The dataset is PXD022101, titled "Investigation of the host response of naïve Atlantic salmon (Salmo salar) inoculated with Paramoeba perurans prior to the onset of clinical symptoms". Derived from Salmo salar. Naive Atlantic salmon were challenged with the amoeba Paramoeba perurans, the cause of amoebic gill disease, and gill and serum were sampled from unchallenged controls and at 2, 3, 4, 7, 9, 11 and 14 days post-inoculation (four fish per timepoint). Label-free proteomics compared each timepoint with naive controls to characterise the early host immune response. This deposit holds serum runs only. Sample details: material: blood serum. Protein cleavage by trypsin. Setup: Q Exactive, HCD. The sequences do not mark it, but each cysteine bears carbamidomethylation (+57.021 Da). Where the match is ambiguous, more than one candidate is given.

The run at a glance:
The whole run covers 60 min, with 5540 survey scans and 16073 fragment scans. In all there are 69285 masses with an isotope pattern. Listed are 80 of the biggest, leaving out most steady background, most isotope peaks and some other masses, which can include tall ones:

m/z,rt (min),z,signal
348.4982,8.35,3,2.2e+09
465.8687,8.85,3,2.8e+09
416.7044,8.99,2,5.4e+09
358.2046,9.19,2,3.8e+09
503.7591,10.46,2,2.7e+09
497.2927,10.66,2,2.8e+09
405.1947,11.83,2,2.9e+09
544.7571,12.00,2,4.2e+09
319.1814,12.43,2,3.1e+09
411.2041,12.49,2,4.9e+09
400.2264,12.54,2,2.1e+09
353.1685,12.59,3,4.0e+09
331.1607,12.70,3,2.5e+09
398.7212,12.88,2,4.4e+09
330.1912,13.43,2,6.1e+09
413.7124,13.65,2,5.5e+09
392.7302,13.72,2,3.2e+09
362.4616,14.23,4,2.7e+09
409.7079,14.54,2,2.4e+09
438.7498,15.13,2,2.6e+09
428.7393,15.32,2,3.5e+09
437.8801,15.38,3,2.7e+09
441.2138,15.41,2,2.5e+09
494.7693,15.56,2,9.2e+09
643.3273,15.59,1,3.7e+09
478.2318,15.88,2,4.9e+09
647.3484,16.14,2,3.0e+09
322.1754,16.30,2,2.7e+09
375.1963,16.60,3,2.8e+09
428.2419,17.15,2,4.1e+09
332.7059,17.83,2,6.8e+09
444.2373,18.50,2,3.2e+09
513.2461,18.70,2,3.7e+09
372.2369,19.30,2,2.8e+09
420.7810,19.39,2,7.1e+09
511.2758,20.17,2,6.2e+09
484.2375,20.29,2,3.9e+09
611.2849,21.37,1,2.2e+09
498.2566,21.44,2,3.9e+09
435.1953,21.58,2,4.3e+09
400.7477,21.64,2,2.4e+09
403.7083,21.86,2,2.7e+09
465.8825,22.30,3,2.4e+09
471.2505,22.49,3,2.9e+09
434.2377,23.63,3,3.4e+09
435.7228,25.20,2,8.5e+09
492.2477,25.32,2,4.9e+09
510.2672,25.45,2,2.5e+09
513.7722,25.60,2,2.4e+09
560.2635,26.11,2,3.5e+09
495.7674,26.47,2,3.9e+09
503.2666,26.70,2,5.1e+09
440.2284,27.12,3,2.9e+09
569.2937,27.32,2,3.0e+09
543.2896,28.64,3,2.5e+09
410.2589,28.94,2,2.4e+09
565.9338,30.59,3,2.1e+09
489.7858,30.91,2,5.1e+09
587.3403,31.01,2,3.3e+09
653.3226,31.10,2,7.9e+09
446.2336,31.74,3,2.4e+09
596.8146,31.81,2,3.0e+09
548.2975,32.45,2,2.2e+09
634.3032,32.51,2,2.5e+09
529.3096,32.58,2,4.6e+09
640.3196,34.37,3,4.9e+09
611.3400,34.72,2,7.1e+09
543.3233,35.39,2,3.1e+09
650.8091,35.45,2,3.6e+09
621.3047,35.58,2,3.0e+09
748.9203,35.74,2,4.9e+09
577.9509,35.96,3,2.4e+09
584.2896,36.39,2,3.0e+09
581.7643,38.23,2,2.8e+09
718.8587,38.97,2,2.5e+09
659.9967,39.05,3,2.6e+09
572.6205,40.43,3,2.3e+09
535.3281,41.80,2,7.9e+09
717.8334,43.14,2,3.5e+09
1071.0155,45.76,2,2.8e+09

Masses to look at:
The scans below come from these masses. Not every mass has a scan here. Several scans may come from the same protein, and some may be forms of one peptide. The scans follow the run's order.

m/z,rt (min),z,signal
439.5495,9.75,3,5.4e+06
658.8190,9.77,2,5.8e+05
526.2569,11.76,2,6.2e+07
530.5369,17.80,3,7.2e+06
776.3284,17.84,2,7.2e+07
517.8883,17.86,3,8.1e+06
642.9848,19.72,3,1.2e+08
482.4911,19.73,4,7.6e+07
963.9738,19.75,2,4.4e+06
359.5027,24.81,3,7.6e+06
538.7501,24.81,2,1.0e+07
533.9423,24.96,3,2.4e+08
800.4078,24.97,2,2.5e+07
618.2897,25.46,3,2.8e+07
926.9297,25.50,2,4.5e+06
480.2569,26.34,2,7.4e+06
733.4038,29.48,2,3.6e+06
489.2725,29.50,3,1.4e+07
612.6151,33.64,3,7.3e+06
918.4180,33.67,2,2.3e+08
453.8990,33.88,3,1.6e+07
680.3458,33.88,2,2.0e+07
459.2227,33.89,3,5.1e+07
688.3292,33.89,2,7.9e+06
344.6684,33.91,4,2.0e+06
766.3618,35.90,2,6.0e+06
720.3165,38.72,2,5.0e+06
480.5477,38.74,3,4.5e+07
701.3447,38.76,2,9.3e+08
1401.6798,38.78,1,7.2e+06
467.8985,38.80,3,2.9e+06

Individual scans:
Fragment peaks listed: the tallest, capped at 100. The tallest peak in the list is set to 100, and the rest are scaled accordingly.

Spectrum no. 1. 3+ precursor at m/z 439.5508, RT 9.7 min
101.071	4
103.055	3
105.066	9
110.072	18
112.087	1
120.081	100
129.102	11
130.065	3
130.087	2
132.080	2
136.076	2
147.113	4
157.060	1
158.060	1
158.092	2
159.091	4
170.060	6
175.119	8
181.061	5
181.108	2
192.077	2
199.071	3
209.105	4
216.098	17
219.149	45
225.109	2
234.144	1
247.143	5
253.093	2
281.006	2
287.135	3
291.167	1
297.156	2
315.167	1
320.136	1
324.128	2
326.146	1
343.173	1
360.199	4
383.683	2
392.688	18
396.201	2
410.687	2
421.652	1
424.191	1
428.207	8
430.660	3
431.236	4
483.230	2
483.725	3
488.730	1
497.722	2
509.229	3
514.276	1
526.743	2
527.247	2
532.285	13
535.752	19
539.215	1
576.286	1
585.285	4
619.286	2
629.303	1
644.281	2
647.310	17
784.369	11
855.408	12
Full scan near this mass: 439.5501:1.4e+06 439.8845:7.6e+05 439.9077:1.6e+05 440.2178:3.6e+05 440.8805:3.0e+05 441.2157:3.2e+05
Peak identities:
* 120.081 = imm. F
* 219.149 = a2+
* 535.752 = y10++
* 392.688 = y7++
* 110.072 = imm. H
* 647.310 = y6+
* 216.098 = internal SQ
* 532.285 = y5+
* 855.408 = y8+
* 784.369 = y7+
* 175.119 = y1+
* 428.207 = y8++
* 247.143 = b2+
* 209.105 = internal AH
* 431.236 = y4+
* 585.285 = y11++
* 360.199 = y3+
* 101.071 = imm. Q
* 483.725 = y9-NH3++
* 287.135 = internal SQA
* 181.108 = internal AH-CO
* 483.230 = y9-H2O++
* 324.128 = internal AHD
* 383.683 = y7-H2O++
* 253.093 = internal HD
* 297.156 = internal VSQ-H2O
* 527.247 = y10-H2O++ 13C
* 526.743 = y10-H2O++
* 158.092 = y1-NH3+
* 343.173 = y3-NH3+
* 629.303 = y6-H2O+
* 112.087 = imm. R-NH3
* 424.191 = internal SQAH
* 315.167 = internal VSQ
* 576.286 = y11-H2O++
* 514.276 = y5-H2O+
Top hit: FVSQAHDTAGQR
Confidence: near certain, 99%
Next best: none in contention
Protein: a variant or close relative of Apolipoprotein Eb (apoeb, A0A1S3N6Y0)

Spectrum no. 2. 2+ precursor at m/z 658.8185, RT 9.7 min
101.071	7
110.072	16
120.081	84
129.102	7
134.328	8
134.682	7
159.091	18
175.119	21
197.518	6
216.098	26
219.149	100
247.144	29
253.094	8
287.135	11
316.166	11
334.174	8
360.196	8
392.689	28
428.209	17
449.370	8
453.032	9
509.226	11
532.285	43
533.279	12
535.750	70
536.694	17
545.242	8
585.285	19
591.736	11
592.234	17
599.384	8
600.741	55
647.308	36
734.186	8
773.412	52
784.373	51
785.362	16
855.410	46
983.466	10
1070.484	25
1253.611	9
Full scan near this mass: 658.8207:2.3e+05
The same neutral mass as scan 1, at another charge and at about the same time. The peaks in common include that scan's y5+, y6+, y7+, y7++, y8+, y8++, y10++ and y11++.
Peak identities:
* 219.149 = a2+
* 120.081 = imm. F
* 535.750 = y10++
* 784.373 = y7+
* 855.410 = y8+
* 532.285 = y5+
* 647.308 = y6+
* 247.144 = b2+
* 392.689 = y7++
* 216.098 = internal SQ
* 1070.484 = y10+
* 175.119 = y1+
* 585.285 = y11++
* 428.209 = y8++
* 785.362 = b7+
* 110.072 = imm. H
* 533.279 = b5+
* 287.135 = internal SQA
* 316.166 = b3-H2O+
* 983.466 = y9+
* 334.174 = b3+
* 360.196 = y3+
* 253.094 = internal HD
* 101.071 = imm. Q
Top hit: FVSQAHDTAGQR
Confidence: near certain, 99%
Next best: none in contention
Protein: a variant or close relative of Apolipoprotein Eb (apoeb, A0A1S3N6Y0)

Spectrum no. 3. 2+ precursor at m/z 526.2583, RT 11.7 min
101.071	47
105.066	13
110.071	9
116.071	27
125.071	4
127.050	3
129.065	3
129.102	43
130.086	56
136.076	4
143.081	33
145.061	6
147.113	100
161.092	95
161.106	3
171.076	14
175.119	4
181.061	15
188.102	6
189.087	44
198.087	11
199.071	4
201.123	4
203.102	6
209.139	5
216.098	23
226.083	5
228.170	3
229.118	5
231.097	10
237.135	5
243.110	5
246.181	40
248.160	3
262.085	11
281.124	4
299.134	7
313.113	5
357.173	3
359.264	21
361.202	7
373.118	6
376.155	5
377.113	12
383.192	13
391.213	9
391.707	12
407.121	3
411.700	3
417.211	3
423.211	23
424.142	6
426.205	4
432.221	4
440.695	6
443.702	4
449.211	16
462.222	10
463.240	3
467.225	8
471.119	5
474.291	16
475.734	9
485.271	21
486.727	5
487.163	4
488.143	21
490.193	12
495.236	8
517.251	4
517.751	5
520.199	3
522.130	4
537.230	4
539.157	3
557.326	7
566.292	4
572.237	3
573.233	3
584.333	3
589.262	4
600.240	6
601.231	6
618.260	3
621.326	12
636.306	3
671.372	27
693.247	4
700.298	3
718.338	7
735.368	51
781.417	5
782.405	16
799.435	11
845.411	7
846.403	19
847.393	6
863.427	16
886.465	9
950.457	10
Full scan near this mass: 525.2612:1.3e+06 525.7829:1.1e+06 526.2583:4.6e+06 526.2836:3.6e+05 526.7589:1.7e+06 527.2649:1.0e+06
Peak identities:
* 147.113 = y1+
* 161.092 = a2+
* 130.086 = y1-NH3+
* 735.368 = y6+
* 101.071 = imm. Q
* 189.087 = b2+
* 129.102 = y1-H2O+
* 246.181 = y2+
* 671.372 = y6-CH4SO+
* 423.211 = y7-H2O++
* 216.098 = internal SQ
* 359.264 = y3+
* 846.403 = y7-NH3+
* 863.427 = y7+
* 474.291 = y4+
* 171.076 = b2-H2O+
* 490.193 = internal NM(+15.99)DL
* 621.326 = y5+
* 377.113 = internal NM(+15.99)D
* 198.087 = internal SQ-H2O
* 262.085 = internal NM(+15.99)
* 950.457 = y8+
* 886.465 = y8-CH4SO+
* 475.734 = y8++
* 467.225 = y8-NH3++
* 845.411 = y7-H2O+
* 299.134 = b3-H2O+
* 718.338 = y6-NH3+
* 557.326 = y5-CH4SO+
* 188.102 = internal SQ-CO
* 376.155 = internal M(+15.99)DL
* 229.118 = internal DL
* 243.110 = internal QN
* 201.123 = internal DL-CO
* 432.221 = y7++
* 517.251 = p-H2O++
* 693.247 = b6+
* 228.170 = y2-H2O+
Top hit: TSQNM(+15.99)DLVK
Confidence: near certain, 99%
Next best: none in contention
Protein: Apolipoprotein Eb (apoeb, A0A1S3N6Y0)

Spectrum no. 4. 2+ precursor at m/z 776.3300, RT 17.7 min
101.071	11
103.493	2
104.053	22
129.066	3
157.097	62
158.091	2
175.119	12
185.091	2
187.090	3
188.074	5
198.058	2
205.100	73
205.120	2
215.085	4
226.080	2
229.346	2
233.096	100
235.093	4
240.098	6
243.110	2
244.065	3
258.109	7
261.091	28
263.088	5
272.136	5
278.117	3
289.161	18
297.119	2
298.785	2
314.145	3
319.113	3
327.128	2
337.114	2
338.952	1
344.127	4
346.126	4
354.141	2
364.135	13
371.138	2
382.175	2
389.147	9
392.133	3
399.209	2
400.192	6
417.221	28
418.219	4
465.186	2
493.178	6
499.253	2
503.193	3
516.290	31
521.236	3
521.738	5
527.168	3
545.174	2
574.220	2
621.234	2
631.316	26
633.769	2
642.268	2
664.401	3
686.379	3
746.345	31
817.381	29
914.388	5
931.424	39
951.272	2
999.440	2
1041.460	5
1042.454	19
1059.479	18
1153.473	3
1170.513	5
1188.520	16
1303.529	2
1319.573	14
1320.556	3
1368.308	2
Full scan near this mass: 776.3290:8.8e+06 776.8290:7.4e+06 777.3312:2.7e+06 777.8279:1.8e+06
Peak identities:
* 233.096 = b2+
* 205.100 = a2+
* 931.424 = y8+
* 746.345 = y6+
* 516.290 = y4+
* 817.381 = y7+
* 417.221 = y3+
* 261.091 = internal ME
* 631.316 = y5+
* 104.053 = imm. M
* 1042.454 = y9-NH3+
* 289.161 = y2+
* 1059.479 = y9+
* 1188.520 = y10+
* 1319.573 = y11+
* 364.135 = b3+
* 175.119 = y1+
* 101.071 = imm. Q
* 389.147 = internal MEQ
* 258.109 = internal EQ
* 400.192 = y3-NH3+
* 493.178 = b4+
* 240.098 = internal EQ-H2O
* 521.738 = y9-NH3++
* 1041.460 = y9-H2O+
* 263.088 = internal MM
* 272.136 = y2-NH3+
* 914.388 = y8-NH3+
* 1170.513 = y10-H2O+
* 346.126 = b3-H2O+
* 235.093 = internal MM-CO
* 215.085 = b2-H2O+
* 503.193 = internal MEQN
* 521.236 = y9-H2O++
* 392.133 = internal MME
* 314.145 = internal QNA
* 399.209 = y3-H2O+
* 243.110 = internal QN
* 465.186 = a4+
* 621.234 = b5+
* 158.091 = y1-NH3+
* 371.138 = internal MEQ-H2O
Top hit: TMMEQNADDVQNR
Confidence: near certain, 99%
Next best: none in contention
Protein: Apolipoprotein Eb (apoeb, A0A1S3N6Y0)

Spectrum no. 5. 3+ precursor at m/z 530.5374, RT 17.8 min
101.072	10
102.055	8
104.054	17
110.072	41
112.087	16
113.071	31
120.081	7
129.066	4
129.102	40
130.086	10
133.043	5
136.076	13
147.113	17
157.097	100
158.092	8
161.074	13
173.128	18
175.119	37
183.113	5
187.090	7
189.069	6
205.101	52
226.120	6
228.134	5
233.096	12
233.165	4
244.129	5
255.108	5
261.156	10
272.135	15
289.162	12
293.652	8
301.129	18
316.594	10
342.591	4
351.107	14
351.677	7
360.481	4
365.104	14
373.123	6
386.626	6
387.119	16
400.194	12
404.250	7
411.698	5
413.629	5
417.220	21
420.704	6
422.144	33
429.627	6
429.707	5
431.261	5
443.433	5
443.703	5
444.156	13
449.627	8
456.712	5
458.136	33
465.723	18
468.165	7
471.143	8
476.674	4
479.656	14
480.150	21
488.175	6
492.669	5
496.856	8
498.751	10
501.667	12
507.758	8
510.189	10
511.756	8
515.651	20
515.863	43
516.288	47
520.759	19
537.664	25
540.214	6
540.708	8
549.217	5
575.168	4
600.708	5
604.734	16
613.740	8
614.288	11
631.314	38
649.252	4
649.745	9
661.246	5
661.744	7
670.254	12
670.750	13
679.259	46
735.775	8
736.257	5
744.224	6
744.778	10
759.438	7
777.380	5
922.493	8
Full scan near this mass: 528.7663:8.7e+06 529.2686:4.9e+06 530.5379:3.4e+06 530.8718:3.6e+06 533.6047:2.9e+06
Relative to scan 4, this peptide measures about 37.94 Da heavier. Recurring here: scan 4's b2+, y1+, y2+, y3+, y4+ and y5+.
Peak identities:
* 205.101 = a2+
* 516.288 = y4+
* 679.259 = y11++
* 631.314 = y5+
* 175.119 = y1+
* 417.220 = y3+
* 104.054 = imm. M
* 112.087 = imm. R-NH3
* 604.734 = y10-H2O++
* 272.135 = y2-NH3+
* 670.750 = y11-NH3++
* 233.096 = b2+
* 670.254 = y11-H2O++
* 400.194 = y3-NH3+
* 289.162 = y2+
* 614.288 = y5-NH3+
* 744.778 = y12++
* 101.072 = imm. Q
* 158.092 = y1-NH3+
* 613.740 = y10++
* 540.708 = y9-NH3++
* 496.856 = y12+++
* 735.775 = y12-H2O++
* 102.055 = imm. E
* 540.214 = y9-H2O++
* 549.217 = y9++
* 476.674 = y8-NH3++
Top hit: TMMEQNADDVQNR with a calcium ion in place of two protons (+37.947 Da) (unlocalised)
Confidence: very likely, 90%
Next best: none in contention
Protein: Apolipoprotein Eb (apoeb, A0A1S3N6Y0)

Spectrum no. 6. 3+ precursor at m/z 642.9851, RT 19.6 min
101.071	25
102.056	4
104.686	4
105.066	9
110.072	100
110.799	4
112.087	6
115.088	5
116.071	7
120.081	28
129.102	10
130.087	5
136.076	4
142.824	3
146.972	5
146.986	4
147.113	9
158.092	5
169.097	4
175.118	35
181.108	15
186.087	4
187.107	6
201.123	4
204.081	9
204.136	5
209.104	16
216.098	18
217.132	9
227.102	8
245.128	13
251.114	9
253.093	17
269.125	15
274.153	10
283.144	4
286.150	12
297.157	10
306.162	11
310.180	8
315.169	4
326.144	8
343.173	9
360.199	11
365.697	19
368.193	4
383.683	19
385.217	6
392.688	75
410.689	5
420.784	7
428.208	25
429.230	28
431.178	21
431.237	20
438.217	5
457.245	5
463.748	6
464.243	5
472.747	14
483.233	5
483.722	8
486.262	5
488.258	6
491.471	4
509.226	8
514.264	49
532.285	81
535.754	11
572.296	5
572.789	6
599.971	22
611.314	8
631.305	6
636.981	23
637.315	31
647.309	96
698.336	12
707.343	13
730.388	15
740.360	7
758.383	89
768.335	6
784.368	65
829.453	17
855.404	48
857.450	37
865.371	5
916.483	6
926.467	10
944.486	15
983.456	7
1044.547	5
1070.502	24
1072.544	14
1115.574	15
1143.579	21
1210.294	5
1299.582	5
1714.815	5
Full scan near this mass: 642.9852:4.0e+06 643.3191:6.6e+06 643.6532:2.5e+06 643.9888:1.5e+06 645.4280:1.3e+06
Compared with scan 1, the neutral mass is about 610.30 Da heavier. Recurring here: that scan's y4+, y5+, y6+, y7+, y7++, y8+, y8++ and y10++. Shifted by that mass: that scan's b2+ to 857.450 (b7+ here).
Peak identities:
* 110.072 = imm. H
* 647.309 = y6+
* 758.383 = b6+
* 532.285 = y5+
* 392.688 = y7++
* 784.368 = y7+
* 514.264 = b4+
* 855.404 = y8+
* 857.450 = b7+
* 175.118 = y1+
* 637.315 = p-NH3+++
* 120.081 = imm. F
* 429.230 = b7++
* 101.071 = imm. Q
* 428.208 = y8++
* 1070.502 = y10+
* 636.981 = p-H2O+++
* 599.971 = y16+++
* 1143.579 = b10+
* 431.237 = y4+
* 383.683 = y7-H2O++
* 216.098 = internal SQ
* 253.093 = internal HD
* 829.453 = a7+
* 209.104 = internal AH
* 269.125 = b2-NH3+
* 944.486 = b8+
* 730.388 = a6+
* 181.108 = internal AH-CO
* 1072.544 = b9+
* 472.747 = b8++
* 707.343 = y13++
* 245.128 = internal PF
* 698.336 = b12++
* 286.150 = b2+
* 360.199 = y3+
* 535.754 = y10++
* 306.162 = b5++
* 297.157 = b5-H2O++
* 926.467 = b8-H2O+
* 343.173 = y3-NH3+
* 217.132 = internal PF-CO
* 611.314 = b5+
* 483.722 = y9-NH3++
* 227.102 = internal EP
* 983.456 = y9+
* 463.748 = b8-H2O++
* 112.087 = imm. R-NH3
* 385.217 = b3+
* 916.483 = a8+
* 187.107 = internal VS
* 483.233 = y9-H2O++
* 572.296 = b10++
* 1044.547 = a9+
* 158.092 = y1-NH3+
* 169.097 = internal VS-H2O
* 186.087 = internal GQ
* 368.193 = b3-NH3+
* 102.056 = a1+
* 315.169 = internal VSQ
Top hit: ERVEPFVSQAHDTAGQR
Confidence: near certain, 99%
Next best: none in contention
Protein: a variant or close relative of Apolipoprotein Eb (apoeb, A0A1S3N6Y0)

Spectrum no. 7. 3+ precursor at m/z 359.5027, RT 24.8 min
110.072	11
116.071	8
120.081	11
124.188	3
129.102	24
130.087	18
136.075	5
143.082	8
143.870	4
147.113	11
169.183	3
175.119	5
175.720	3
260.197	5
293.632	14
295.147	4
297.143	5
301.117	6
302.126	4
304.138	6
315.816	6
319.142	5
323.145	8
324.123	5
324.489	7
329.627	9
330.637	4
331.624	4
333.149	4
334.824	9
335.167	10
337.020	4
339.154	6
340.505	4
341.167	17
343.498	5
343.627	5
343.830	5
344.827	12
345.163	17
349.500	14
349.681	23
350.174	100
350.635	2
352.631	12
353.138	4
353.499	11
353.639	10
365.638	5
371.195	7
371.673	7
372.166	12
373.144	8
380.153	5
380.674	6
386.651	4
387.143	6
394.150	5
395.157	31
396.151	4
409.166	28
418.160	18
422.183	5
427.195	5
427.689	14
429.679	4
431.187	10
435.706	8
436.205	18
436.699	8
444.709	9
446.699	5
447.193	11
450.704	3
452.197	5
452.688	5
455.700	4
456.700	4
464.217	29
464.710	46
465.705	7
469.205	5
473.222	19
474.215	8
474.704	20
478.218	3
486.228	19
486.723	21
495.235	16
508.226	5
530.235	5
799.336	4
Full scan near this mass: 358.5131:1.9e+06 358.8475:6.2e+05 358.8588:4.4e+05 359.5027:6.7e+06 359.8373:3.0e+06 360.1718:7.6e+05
Peak identities:
* 129.102 = y1-H2O+
* 486.723 = y8-NH3++
* 486.228 = y8-H2O++
* 130.087 = y1-NH3+
* 495.235 = y8++
* 372.166 = y6-NH3++
* 147.113 = y1+
* 353.499 = p-H2O+++
* 444.709 = y7++
* 435.706 = y7-H2O++
* 371.673 = y6-H2O++
* 260.197 = y2+
* 136.075 = imm. Y
Top hit: STQYLGELK plus a calcium ion in place of two protons (+37.947 Da), site not determined
Confidence: very likely, 90%
Next best: none in contention
Protein: a variant or close relative of Apolipoprotein Eb (apoeb, A0A1S3N6Y0)

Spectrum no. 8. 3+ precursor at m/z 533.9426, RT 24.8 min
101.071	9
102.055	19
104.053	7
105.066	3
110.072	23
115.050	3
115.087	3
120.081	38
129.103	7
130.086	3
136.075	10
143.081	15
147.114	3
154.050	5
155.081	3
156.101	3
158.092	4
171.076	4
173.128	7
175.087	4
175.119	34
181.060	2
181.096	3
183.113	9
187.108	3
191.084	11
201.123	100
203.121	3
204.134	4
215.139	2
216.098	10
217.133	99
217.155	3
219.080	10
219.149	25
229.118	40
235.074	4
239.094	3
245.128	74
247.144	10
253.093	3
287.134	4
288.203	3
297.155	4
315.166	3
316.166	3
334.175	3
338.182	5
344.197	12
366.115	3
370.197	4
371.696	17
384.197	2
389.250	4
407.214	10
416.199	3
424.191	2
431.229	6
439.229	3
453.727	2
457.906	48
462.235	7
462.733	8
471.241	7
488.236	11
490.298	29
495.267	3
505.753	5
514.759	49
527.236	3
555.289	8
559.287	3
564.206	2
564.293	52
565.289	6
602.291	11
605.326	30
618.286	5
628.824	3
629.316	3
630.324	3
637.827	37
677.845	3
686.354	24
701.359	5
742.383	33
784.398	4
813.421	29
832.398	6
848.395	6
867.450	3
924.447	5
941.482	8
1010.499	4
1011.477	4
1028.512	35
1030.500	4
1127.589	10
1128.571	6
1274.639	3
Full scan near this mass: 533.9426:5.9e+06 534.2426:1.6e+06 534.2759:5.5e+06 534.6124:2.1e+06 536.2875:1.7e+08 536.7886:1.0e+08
Peak identities:
* 201.123 = a2+
* 217.133 = internal PF-CO
* 245.128 = internal PF
* 564.293 = y10++
* 514.759 = y9++
* 457.906 = y12+++
* 229.118 = b2+
* 120.081 = imm. F
* 637.827 = y11++
* 1028.512 = y9+
* 175.119 = y1+
* 742.383 = y6+
* 605.326 = y5+
* 490.298 = y4+
* 813.421 = y7+
* 219.149 = internal FV-CO
* 686.354 = y12++
* 110.072 = imm. H
* 102.055 = imm. E
* 371.696 = y6++
* 344.197 = internal PFV
* 1127.589 = y10+
* 216.098 = internal SQ
* 247.144 = internal FV
* 407.214 = y7++
* 101.071 = imm. Q
* 941.482 = y8+
* 462.733 = y8-NH3++
* 555.289 = y10-H2O++
* 462.235 = y8-H2O++
* 471.241 = y8++
* 431.229 = internal PFVS
* 505.753 = y9-H2O++
* 924.447 = y8-NH3+
* 287.134 = internal SQA
* 1010.499 = y9-H2O+
* 158.092 = y1-NH3+
* 1011.477 = y9-NH3+
* 389.250 = y3+
* 297.155 = internal VSQ-H2O
* 334.175 = internal FVS
* 315.166 = internal VSQ
* 628.824 = y11-H2O++
* 288.203 = y2+
* 1274.639 = y11+
* 187.108 = internal VS
* 630.324 = internal PFVSQA
* 629.316 = y11-NH3++
* 677.845 = y12-NH3++
* 559.287 = internal PFVSQ
* 253.093 = internal HD
* 316.166 = internal FVS-H2O
* 424.191 = internal SQAH
* 215.139 = internal TI
Top hit: VEPFVSQAHDTTIR
Confidence: near certain, 99%
Next best: none in contention
Protein: Apolipoprotein Eb (apoeb, A0A1S3N6Y0)

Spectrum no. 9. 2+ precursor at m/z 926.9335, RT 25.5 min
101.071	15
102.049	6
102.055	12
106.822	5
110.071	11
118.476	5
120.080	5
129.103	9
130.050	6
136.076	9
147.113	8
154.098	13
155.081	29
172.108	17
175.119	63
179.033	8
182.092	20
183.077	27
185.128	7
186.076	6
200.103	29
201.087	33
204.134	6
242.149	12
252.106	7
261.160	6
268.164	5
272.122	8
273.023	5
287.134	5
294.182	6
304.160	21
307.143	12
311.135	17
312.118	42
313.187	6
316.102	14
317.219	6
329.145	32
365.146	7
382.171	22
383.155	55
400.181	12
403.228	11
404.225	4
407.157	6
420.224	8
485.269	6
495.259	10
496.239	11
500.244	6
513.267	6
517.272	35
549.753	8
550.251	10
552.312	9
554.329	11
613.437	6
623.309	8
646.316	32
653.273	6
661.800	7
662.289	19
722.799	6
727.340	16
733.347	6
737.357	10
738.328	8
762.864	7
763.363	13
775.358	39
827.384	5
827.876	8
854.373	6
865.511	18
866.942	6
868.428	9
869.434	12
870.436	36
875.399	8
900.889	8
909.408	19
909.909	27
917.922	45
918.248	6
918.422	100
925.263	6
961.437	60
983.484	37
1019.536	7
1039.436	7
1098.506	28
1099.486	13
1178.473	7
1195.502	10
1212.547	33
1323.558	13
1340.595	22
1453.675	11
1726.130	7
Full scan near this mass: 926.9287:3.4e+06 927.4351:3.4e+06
Peak identities:
* 918.422 = p-NH3++
* 175.119 = y1+
* 961.437 = y7+
* 383.155 = b4-NH3+
* 917.922 = p-H2O++
* 312.118 = b3-NH3+
* 775.358 = y6+
* 517.272 = y4+
* 1212.547 = y9+
* 201.087 = internal AE
* 646.316 = y5+
* 329.145 = b3+
* 200.103 = b2+
* 1098.506 = y8+
* 183.077 = b2-NH3+
* 1340.595 = y10+
* 382.171 = b4-H2O+
* 304.160 = y2+
* 182.092 = b2-H2O+
* 662.289 = y10-NH3++
* 311.135 = b3-H2O+
* 172.108 = a2+
* 727.340 = y11++
* 101.071 = a1+
* 763.363 = y12++ 13C
* 400.181 = b4+
* 102.055 = imm. E
* 242.149 = internal LQ
* 496.239 = b5-NH3+
* 403.228 = y3+
* 1453.675 = y11+
* 110.071 = imm. H
* 495.259 = b5-H2O+
* 737.357 = b7-H2O+
* 550.251 = y8++ 13C
* 1195.502 = y9-NH3+
* 272.122 = internal AEA
* 549.753 = y8++
* 623.309 = b6-H2O+
* 875.399 = b8-NH3+
* 762.864 = y12++
* 661.800 = y10-H2O++
* 185.128 = internal AL
* 500.244 = y4-NH3+
* 313.187 = internal ALQ
* 513.267 = b5+
* 485.269 = a5+
* 287.134 = y2-NH3+
* 827.384 = y13++
Top hit: QAEALQNHWEENVER
Confidence: near certain, 99%
Next best: none in contention
Protein: Apolipoprotein Eb (apoeb, A0A1S3N6Y0)

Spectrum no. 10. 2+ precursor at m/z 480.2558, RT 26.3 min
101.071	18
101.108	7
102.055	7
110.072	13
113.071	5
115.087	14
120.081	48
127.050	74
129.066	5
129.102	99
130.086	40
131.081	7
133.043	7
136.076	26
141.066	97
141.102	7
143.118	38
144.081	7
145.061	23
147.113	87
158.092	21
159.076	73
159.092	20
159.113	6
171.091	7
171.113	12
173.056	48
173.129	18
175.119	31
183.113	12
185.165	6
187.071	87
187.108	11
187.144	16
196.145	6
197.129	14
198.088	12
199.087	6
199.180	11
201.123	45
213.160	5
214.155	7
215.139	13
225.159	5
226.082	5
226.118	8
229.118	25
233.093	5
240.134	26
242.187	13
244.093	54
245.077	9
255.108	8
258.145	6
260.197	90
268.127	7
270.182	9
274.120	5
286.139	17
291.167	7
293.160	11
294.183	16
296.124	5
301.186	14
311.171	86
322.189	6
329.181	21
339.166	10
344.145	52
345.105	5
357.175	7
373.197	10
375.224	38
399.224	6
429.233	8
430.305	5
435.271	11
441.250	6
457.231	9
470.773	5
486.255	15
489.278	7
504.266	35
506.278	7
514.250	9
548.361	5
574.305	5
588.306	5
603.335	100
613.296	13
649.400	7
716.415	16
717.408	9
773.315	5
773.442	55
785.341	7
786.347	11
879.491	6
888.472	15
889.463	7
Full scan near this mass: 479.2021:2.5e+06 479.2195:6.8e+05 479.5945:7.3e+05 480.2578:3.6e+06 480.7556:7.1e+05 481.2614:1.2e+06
Peak identities:
* 603.335 = y5+
* 129.102 = y1-H2O+
* 260.197 = y2+
* 147.113 = y1+
* 187.071 = b2+
* 159.076 = a2+
* 773.442 = y7+
* 244.093 = b3+
* 344.145 = internal VEN(+0.98)
* 130.086 = y1-NH3+
* 375.224 = y3+
* 504.266 = y4+
* 329.181 = a4+
* 286.139 = internal DGL
* 716.415 = y6+
* 888.472 = y8+
* 486.255 = y4-H2O+
* 242.187 = y2-H2O+
* 339.166 = b4-H2O+
* 270.182 = internal GLV
* 457.231 = internal LVEN(+0.98)
* 102.055 = imm. E
* 101.108 = imm. K
* 357.175 = b4+
* 399.224 = internal GLVE
* 226.082 = b3-H2O+
Top hit: ADGLVEN(+0.98)LK
Confidence: near certain, 99%
Next best: none in contention
Protein: Apolipoprotein Eb (apoeb, A0A1S3N6Y0)

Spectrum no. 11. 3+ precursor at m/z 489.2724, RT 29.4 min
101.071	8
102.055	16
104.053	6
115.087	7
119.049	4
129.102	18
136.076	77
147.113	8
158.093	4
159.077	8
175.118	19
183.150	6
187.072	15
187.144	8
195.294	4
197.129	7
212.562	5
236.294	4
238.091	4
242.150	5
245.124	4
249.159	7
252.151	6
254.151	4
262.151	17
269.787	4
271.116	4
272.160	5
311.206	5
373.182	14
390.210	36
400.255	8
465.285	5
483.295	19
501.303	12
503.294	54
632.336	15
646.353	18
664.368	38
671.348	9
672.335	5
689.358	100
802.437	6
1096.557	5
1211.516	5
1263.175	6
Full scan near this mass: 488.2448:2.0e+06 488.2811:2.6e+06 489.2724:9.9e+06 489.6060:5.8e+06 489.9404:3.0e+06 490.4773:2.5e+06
Peak identities:
* 689.358 = y6+
* 136.076 = imm. Y
* 503.294 = y4+
* 664.368 = b6+
* 390.210 = y3+
* 175.118 = y1+
* 483.295 = b5-H2O+
* 646.353 = b12++
* 262.151 = y2+
* 102.055 = imm. E
* 632.336 = y5+
* 187.072 = internal GE
* 373.182 = y3-NH3+
* 501.303 = b5+
* 671.348 = y6-H2O+
* 159.077 = internal GE-CO
* 400.255 = b4+
* 101.071 = imm. Q
* 802.437 = y7+
* 252.151 = y4++
* 672.335 = y6-NH3+
* 242.150 = b5-H2O++
* 272.160 = internal TVA
* 311.206 = b3-H2O+
* 245.124 = y2-NH3+
* 254.151 = internal TVA-H2O
* 158.093 = y1-NH3+
Top hit: KTVATYLGEIQSR
Confidence: near certain, 99%
Next best: none in contention
Protein: a variant or close relative of Apolipoprotein Eb (apoeb, A0A1S3N6Y0)

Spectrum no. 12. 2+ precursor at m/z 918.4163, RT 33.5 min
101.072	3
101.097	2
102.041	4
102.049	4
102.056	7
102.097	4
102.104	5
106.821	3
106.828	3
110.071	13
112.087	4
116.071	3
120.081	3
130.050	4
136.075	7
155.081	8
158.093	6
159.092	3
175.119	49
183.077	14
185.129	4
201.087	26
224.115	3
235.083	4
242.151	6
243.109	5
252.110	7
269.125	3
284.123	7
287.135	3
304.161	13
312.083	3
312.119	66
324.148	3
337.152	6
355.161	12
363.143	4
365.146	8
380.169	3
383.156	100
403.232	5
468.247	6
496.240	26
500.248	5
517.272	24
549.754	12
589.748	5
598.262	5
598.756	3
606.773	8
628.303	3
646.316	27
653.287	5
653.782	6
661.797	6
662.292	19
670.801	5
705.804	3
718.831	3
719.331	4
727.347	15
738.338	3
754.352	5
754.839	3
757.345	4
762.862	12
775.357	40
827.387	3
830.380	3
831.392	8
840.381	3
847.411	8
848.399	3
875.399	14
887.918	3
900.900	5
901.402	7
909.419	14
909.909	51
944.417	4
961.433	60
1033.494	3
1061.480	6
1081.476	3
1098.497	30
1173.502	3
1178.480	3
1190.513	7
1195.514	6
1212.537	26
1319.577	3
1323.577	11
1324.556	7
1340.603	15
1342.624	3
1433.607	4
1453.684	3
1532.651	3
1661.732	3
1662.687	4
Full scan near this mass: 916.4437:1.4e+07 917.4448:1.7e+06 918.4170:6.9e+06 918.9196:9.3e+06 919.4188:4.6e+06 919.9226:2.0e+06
Compared with scan 9, the neutral mass is about 17.03 Da lighter. Recurring here: that scan's y8+, y8++, y9+, y10+, y11+, y11++, y12++ and y13++. Shifted by that mass: scan 9's b3+ to 312.119, b4+ to 383.156, b5+ to 496.240.
Peak identities:
* 383.156 = b4+
* 312.119 = b3+
* 961.433 = y7+
* 909.909 = p-NH3++
* 175.119 = y1+
* 775.357 = y6+
* 1098.497 = y8+
* 646.316 = y5+
* 496.240 = b5+
* 1212.537 = y9+
* 201.087 = internal AE
* 517.272 = y4+
* 662.292 = y10-NH3++
* 1340.603 = y10+
* 727.347 = y11++
* 909.419 = p-H2O++
* 875.399 = b8+
* 183.077 = b2+
* 110.071 = imm. H
* 304.161 = y2+
* 549.754 = y8++
* 762.862 = y12++
* 355.161 = a4+
* 1323.577 = y10-NH3+
* 606.773 = y9++
* 365.146 = b4-H2O+
* 847.411 = a8+
* 155.081 = a2+
* 102.056 = imm. E
* 252.110 = internal NH
* 1190.513 = b10+
* 284.123 = a3+
* 1061.480 = b9+
* 158.093 = y1-NH3+
* 242.151 = internal LQ
* 468.247 = a5+
* 1195.514 = y9-NH3+
* 661.797 = y10-H2O++
* 598.262 = y9-NH3++
* 500.248 = y4-NH3+
* 243.109 = internal QN
* 754.352 = y12-NH3++
* 670.801 = y10++
* 403.232 = y3+
* 112.087 = imm. R-NH3
* 944.417 = y7-NH3+
* 719.331 = y11-NH3++ 13C
* 1433.607 = b12+
* 757.345 = y6-H2O+
* 185.129 = internal AL
* 1319.577 = b11+
* 287.135 = y2-NH3+
* 718.831 = y11-NH3++
* 1661.732 = b14+
* 101.072 = imm. Q
* 159.092 = imm. W
* 324.148 = internal HW
* 827.387 = y13++
* 1173.502 = b10-NH3+
* 1081.476 = y8-NH3+
* 224.115 = internal NH-CO
* 380.169 = internal QNH
* 1453.684 = y11+
* 738.338 = b7+
* 628.303 = y5-H2O+
Top hit: (-17.03)-QAEALQNHWEENVER
Confidence: near certain, 99%
Next best: none in contention
Protein: Apolipoprotein Eb (apoeb, A0A1S3N6Y0)

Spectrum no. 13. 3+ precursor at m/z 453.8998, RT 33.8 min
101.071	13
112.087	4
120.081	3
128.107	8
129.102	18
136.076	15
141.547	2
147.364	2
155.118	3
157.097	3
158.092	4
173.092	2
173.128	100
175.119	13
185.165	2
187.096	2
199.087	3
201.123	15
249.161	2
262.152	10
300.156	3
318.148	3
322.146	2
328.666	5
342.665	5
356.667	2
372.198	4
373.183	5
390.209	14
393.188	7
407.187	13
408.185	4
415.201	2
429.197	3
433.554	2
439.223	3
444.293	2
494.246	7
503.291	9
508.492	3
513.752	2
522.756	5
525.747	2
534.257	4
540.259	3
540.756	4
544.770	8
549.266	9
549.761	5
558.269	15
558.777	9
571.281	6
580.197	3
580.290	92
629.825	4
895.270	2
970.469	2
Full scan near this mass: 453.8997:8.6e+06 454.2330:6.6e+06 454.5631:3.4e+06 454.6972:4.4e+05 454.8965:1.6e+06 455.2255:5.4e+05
Relative to scan 11, the neutral mass is about 106.12 Da lighter. The peaks in common include that scan's y1+, y2+, y3+ and y4+.
Peak identities:
* 173.128 = a2+
* 580.290 = y10++
* 201.123 = b2+
* 136.076 = imm. Y
* 390.209 = y3+
* 101.071 = imm. Q
* 175.119 = y1+
* 262.152 = y2+
* 503.291 = y4+
* 544.770 = y9++
* 494.246 = y8++
* 571.281 = y10-H2O++
* 373.183 = y3-NH3+
* 629.825 = y11++
* 372.198 = y3-H2O+
* 112.087 = imm. R-NH3
* 158.092 = y1-NH3+
* 970.469 = b9+
* 187.096 = y3-NH3++
* 173.092 = internal AT
Top hit: TVATYLGEIQSR with a sodium ion in place of a proton (+21.982 Da) (unlocalised)
Confidence: very likely, 90%
Next best: none in contention
Protein: Apolipoprotein Eb (apoeb, A0A1S3N6Y0)

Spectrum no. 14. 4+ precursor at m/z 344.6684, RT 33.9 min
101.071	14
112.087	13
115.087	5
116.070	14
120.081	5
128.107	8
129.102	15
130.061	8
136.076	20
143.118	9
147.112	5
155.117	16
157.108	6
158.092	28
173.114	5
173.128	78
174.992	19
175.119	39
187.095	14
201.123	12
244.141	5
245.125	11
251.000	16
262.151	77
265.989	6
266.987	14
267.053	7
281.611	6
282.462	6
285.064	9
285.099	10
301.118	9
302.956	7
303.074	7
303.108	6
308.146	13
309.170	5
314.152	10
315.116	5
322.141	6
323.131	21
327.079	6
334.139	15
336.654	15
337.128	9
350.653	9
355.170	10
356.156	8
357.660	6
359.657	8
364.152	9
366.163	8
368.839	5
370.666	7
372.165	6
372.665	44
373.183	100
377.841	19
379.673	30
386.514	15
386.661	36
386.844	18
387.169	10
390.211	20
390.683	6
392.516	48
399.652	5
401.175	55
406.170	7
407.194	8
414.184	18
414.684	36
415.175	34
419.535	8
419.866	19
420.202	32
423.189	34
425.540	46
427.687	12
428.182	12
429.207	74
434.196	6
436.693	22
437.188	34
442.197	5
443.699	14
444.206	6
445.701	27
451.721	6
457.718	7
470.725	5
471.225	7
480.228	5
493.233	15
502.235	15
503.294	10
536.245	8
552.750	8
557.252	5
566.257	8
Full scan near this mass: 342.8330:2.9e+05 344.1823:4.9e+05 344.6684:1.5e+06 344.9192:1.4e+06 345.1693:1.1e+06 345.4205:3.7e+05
Relative to scan 13, this peptide measures about 15.97 Da heavier. The peaks in common include scan 13's b2+, y1+, y2+, y3+ and y4+. Moved by the same mass, divided by the ion's charge: that scan's y8++ to 502.235, y9++ to 552.750.
Peak identities:
* 373.183 = y3-NH3+
* 173.128 = a2+
* 262.151 = y2+
* 175.119 = y1+
* 158.092 = y1-NH3+
* 136.076 = imm. Y
* 390.211 = y3+
* 502.235 = y8++
* 101.071 = imm. Q
* 187.095 = y3-NH3++
* 112.087 = imm. R-NH3
* 201.123 = b2+
* 245.125 = y2-NH3+
* 503.294 = y4+
* 364.152 = y6++
* 552.750 = y9++
* 157.108 = y1-H2O+
* 244.141 = y2-H2O+
Top hit: TVATYLGEIQSR with a calcium ion in place of two protons (+37.947 Da) (unlocalised)
Confidence: very likely, 90%
Next best: none in contention
Protein: Apolipoprotein Eb (apoeb, A0A1S3N6Y0)

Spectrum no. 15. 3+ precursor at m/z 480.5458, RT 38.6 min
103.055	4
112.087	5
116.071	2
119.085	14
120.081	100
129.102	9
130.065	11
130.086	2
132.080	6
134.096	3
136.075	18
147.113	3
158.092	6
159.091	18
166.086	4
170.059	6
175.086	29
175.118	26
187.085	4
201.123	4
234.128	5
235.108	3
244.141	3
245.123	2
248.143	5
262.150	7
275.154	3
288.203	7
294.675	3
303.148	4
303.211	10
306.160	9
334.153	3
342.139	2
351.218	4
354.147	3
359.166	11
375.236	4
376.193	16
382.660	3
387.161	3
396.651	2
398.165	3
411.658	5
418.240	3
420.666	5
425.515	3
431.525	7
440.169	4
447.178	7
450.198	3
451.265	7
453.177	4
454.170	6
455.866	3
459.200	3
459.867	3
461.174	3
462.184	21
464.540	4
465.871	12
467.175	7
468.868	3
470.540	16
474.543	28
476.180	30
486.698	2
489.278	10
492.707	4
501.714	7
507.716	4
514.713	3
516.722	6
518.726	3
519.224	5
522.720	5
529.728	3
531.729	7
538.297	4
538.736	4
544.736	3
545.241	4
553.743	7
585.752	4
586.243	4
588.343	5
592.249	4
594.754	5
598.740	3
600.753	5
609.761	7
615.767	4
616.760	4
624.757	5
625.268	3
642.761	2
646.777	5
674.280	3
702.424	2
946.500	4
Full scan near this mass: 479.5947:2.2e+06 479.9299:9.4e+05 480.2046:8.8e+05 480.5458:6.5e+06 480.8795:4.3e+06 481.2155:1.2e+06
Peak identities:
* 120.081 = imm. F
* 474.543 = p-H2O+++
* 175.118 = y1+
* 159.091 = imm. W
* 136.075 = imm. Y
* 376.193 = y3+
* 359.166 = y3-NH3+
* 489.278 = y4+
* 306.160 = a2+
* 262.150 = y2+
* 553.743 = y9++
* 431.525 = y10+++
* 158.092 = y1-NH3+
* 112.087 = imm. R-NH3
* 646.777 = y10++
* 545.241 = y9-H2O++ 13C
* 544.736 = y9-H2O++
* 334.153 = b2+
* 244.141 = y2-H2O+
* 245.123 = y2-NH3+
Top hit: FWTYVSEINSR plus a calcium ion in place of two protons (+37.947 Da), site not determined
Confidence: very likely, 90%
Next best: none in contention
Protein: Apolipoprotein Eb (apoeb, A0A1S3N6Y0)

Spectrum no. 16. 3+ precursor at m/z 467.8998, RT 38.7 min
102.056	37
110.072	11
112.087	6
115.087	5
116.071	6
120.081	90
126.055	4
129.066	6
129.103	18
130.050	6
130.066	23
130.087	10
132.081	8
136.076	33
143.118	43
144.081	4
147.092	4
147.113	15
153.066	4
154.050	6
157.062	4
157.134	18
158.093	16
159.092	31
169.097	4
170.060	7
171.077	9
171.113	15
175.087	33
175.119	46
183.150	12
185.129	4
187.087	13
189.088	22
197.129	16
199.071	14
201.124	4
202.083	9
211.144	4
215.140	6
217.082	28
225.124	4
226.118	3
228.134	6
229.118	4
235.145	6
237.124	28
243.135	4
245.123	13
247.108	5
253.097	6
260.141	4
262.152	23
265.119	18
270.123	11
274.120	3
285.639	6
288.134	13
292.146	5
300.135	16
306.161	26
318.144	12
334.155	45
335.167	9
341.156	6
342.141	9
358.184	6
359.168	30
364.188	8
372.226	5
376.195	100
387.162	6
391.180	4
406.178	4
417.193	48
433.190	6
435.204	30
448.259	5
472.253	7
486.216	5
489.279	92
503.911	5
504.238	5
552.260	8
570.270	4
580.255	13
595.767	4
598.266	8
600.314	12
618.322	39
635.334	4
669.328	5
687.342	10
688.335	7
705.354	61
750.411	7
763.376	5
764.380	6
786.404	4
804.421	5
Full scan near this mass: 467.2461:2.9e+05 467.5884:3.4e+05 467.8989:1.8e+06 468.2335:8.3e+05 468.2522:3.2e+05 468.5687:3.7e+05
Relative to scan 15, the neutral mass is about 37.94 Da lighter. Shared peaks include that scan's b2+, y1+, y2+, y3+ and y4+.
Peak identities:
* 376.195 = y3+
* 489.279 = y4+
* 120.081 = imm. F
* 705.354 = y6+
* 417.193 = b3-H2O+
* 175.119 = y1+
* 334.155 = b2+
* 618.322 = y5+
* 102.056 = imm. E
* 136.076 = imm. Y
* 159.092 = imm. W
* 359.168 = y3-NH3+
* 435.204 = b3+
* 217.082 = internal SE
* 237.124 = internal TY-CO
* 306.161 = a2+
* 262.152 = y2+
* 189.088 = internal SE-CO
* 265.119 = internal TY
* 158.093 = y1-NH3+
* 199.071 = internal SE-H2O
* 580.255 = b4-H2O+
* 288.134 = internal WT
* 245.123 = y2-NH3+
* 600.314 = y5-H2O+
* 270.123 = internal WT-H2O
* 687.342 = y6-H2O+
* 202.083 = internal NS
* 364.188 = internal TYV
* 598.266 = b4+
* 472.253 = y4-NH3+
* 228.134 = internal IN
* 215.140 = internal EI-CO
* 358.184 = y3-H2O+
* 112.087 = imm. R-NH3
* 247.108 = internal TY-H2O
* 804.421 = y7+
* 260.141 = internal WT-CO
* 786.404 = y7-H2O+
* 570.270 = a4+
* 225.124 = internal EI-H2O
* 243.135 = internal EI
Top hit: FWTYVSEINSR
Confidence: near certain, 99%
Next best: none in contention
Protein: Apolipoprotein Eb (apoeb, A0A1S3N6Y0)

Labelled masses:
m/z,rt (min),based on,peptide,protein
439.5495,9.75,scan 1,FVSQAHDTAGQR,a variant or close relative of apoeb
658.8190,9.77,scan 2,FVSQAHDTAGQR,a variant or close relative of apoeb
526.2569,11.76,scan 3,TSQNM(+15.99)DLVK,apoeb
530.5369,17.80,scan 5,"TMMEQNADDVQNR and a calcium ion in place of two protons (+37.947 Da), position not fixed by the fragments",apoeb
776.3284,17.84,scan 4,TMMEQNADDVQNR,apoeb
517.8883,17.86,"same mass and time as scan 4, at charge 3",TMMEQNADDVQNR,apoeb
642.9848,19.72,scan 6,ERVEPFVSQAHDTAGQR,a variant or close relative of apoeb
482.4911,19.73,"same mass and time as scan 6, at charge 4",ERVEPFVSQAHDTAGQR,a variant or close relative of apoeb
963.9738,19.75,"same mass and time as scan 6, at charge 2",ERVEPFVSQAHDTAGQR,a variant or close relative of apoeb
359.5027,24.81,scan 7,STQYLGELK with a calcium ion in place of two protons (+37.947 Da) (unlocalised),a variant or close relative of apoeb
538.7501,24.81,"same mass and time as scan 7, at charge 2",STQYLGELK with a calcium ion in place of two protons (+37.947 Da) (unlocalised),a variant or close relative of apoeb
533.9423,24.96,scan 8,VEPFVSQAHDTTIR,apoeb
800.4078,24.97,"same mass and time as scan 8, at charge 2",VEPFVSQAHDTTIR,apoeb
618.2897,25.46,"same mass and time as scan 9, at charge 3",QAEALQNHWEENVER,apoeb
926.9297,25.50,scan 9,QAEALQNHWEENVER,apoeb
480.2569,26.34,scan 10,ADGLVEN(+0.98)LK,apoeb
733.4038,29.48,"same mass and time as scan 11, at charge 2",KTVATYLGEIQSR,a variant or close relative of apoeb
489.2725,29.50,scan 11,KTVATYLGEIQSR,a variant or close relative of apoeb
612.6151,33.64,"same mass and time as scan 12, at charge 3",(-17.03)-QAEALQNHWEENVER,apoeb
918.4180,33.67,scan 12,(-17.03)-QAEALQNHWEENVER,apoeb
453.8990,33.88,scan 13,"TVATYLGEIQSR, carrying a sodium ion in place of a proton (+21.982 Da) at an undetermined site",apoeb
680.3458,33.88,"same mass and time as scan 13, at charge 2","TVATYLGEIQSR plus a sodium ion in place of a proton (+21.982 Da), site not determined",apoeb
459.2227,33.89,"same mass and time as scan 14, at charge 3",TVATYLGEIQSR with a calcium ion in place of two protons (+37.947 Da) (unlocalised),apoeb
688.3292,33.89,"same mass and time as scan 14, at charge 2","TVATYLGEIQSR, carrying a calcium ion in place of two protons (+37.947 Da) at an undetermined site",apoeb
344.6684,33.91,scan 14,TVATYLGEIQSR + a calcium ion in place of two protons (+37.947 Da) (site open),apoeb
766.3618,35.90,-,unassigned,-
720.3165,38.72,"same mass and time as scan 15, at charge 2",FWTYVSEINSR + a calcium ion in place of two protons (+37.947 Da) (site open),apoeb
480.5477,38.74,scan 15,"FWTYVSEINSR plus a calcium ion in place of two protons (+37.947 Da), site not determined",apoeb
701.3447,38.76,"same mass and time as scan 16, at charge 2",FWTYVSEINSR,apoeb
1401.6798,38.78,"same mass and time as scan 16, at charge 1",FWTYVSEINSR,apoeb
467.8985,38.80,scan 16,FWTYVSEINSR,apoeb

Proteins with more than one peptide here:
- Scans 1, 2, 3, 4, 5, 6, 7, 8, 9, 10, 11, 12, 13, 14, 15 and 16: 11 peptides of Apolipoprotein Eb (apoeb, A0A1S3N6Y0) or of its close relatives.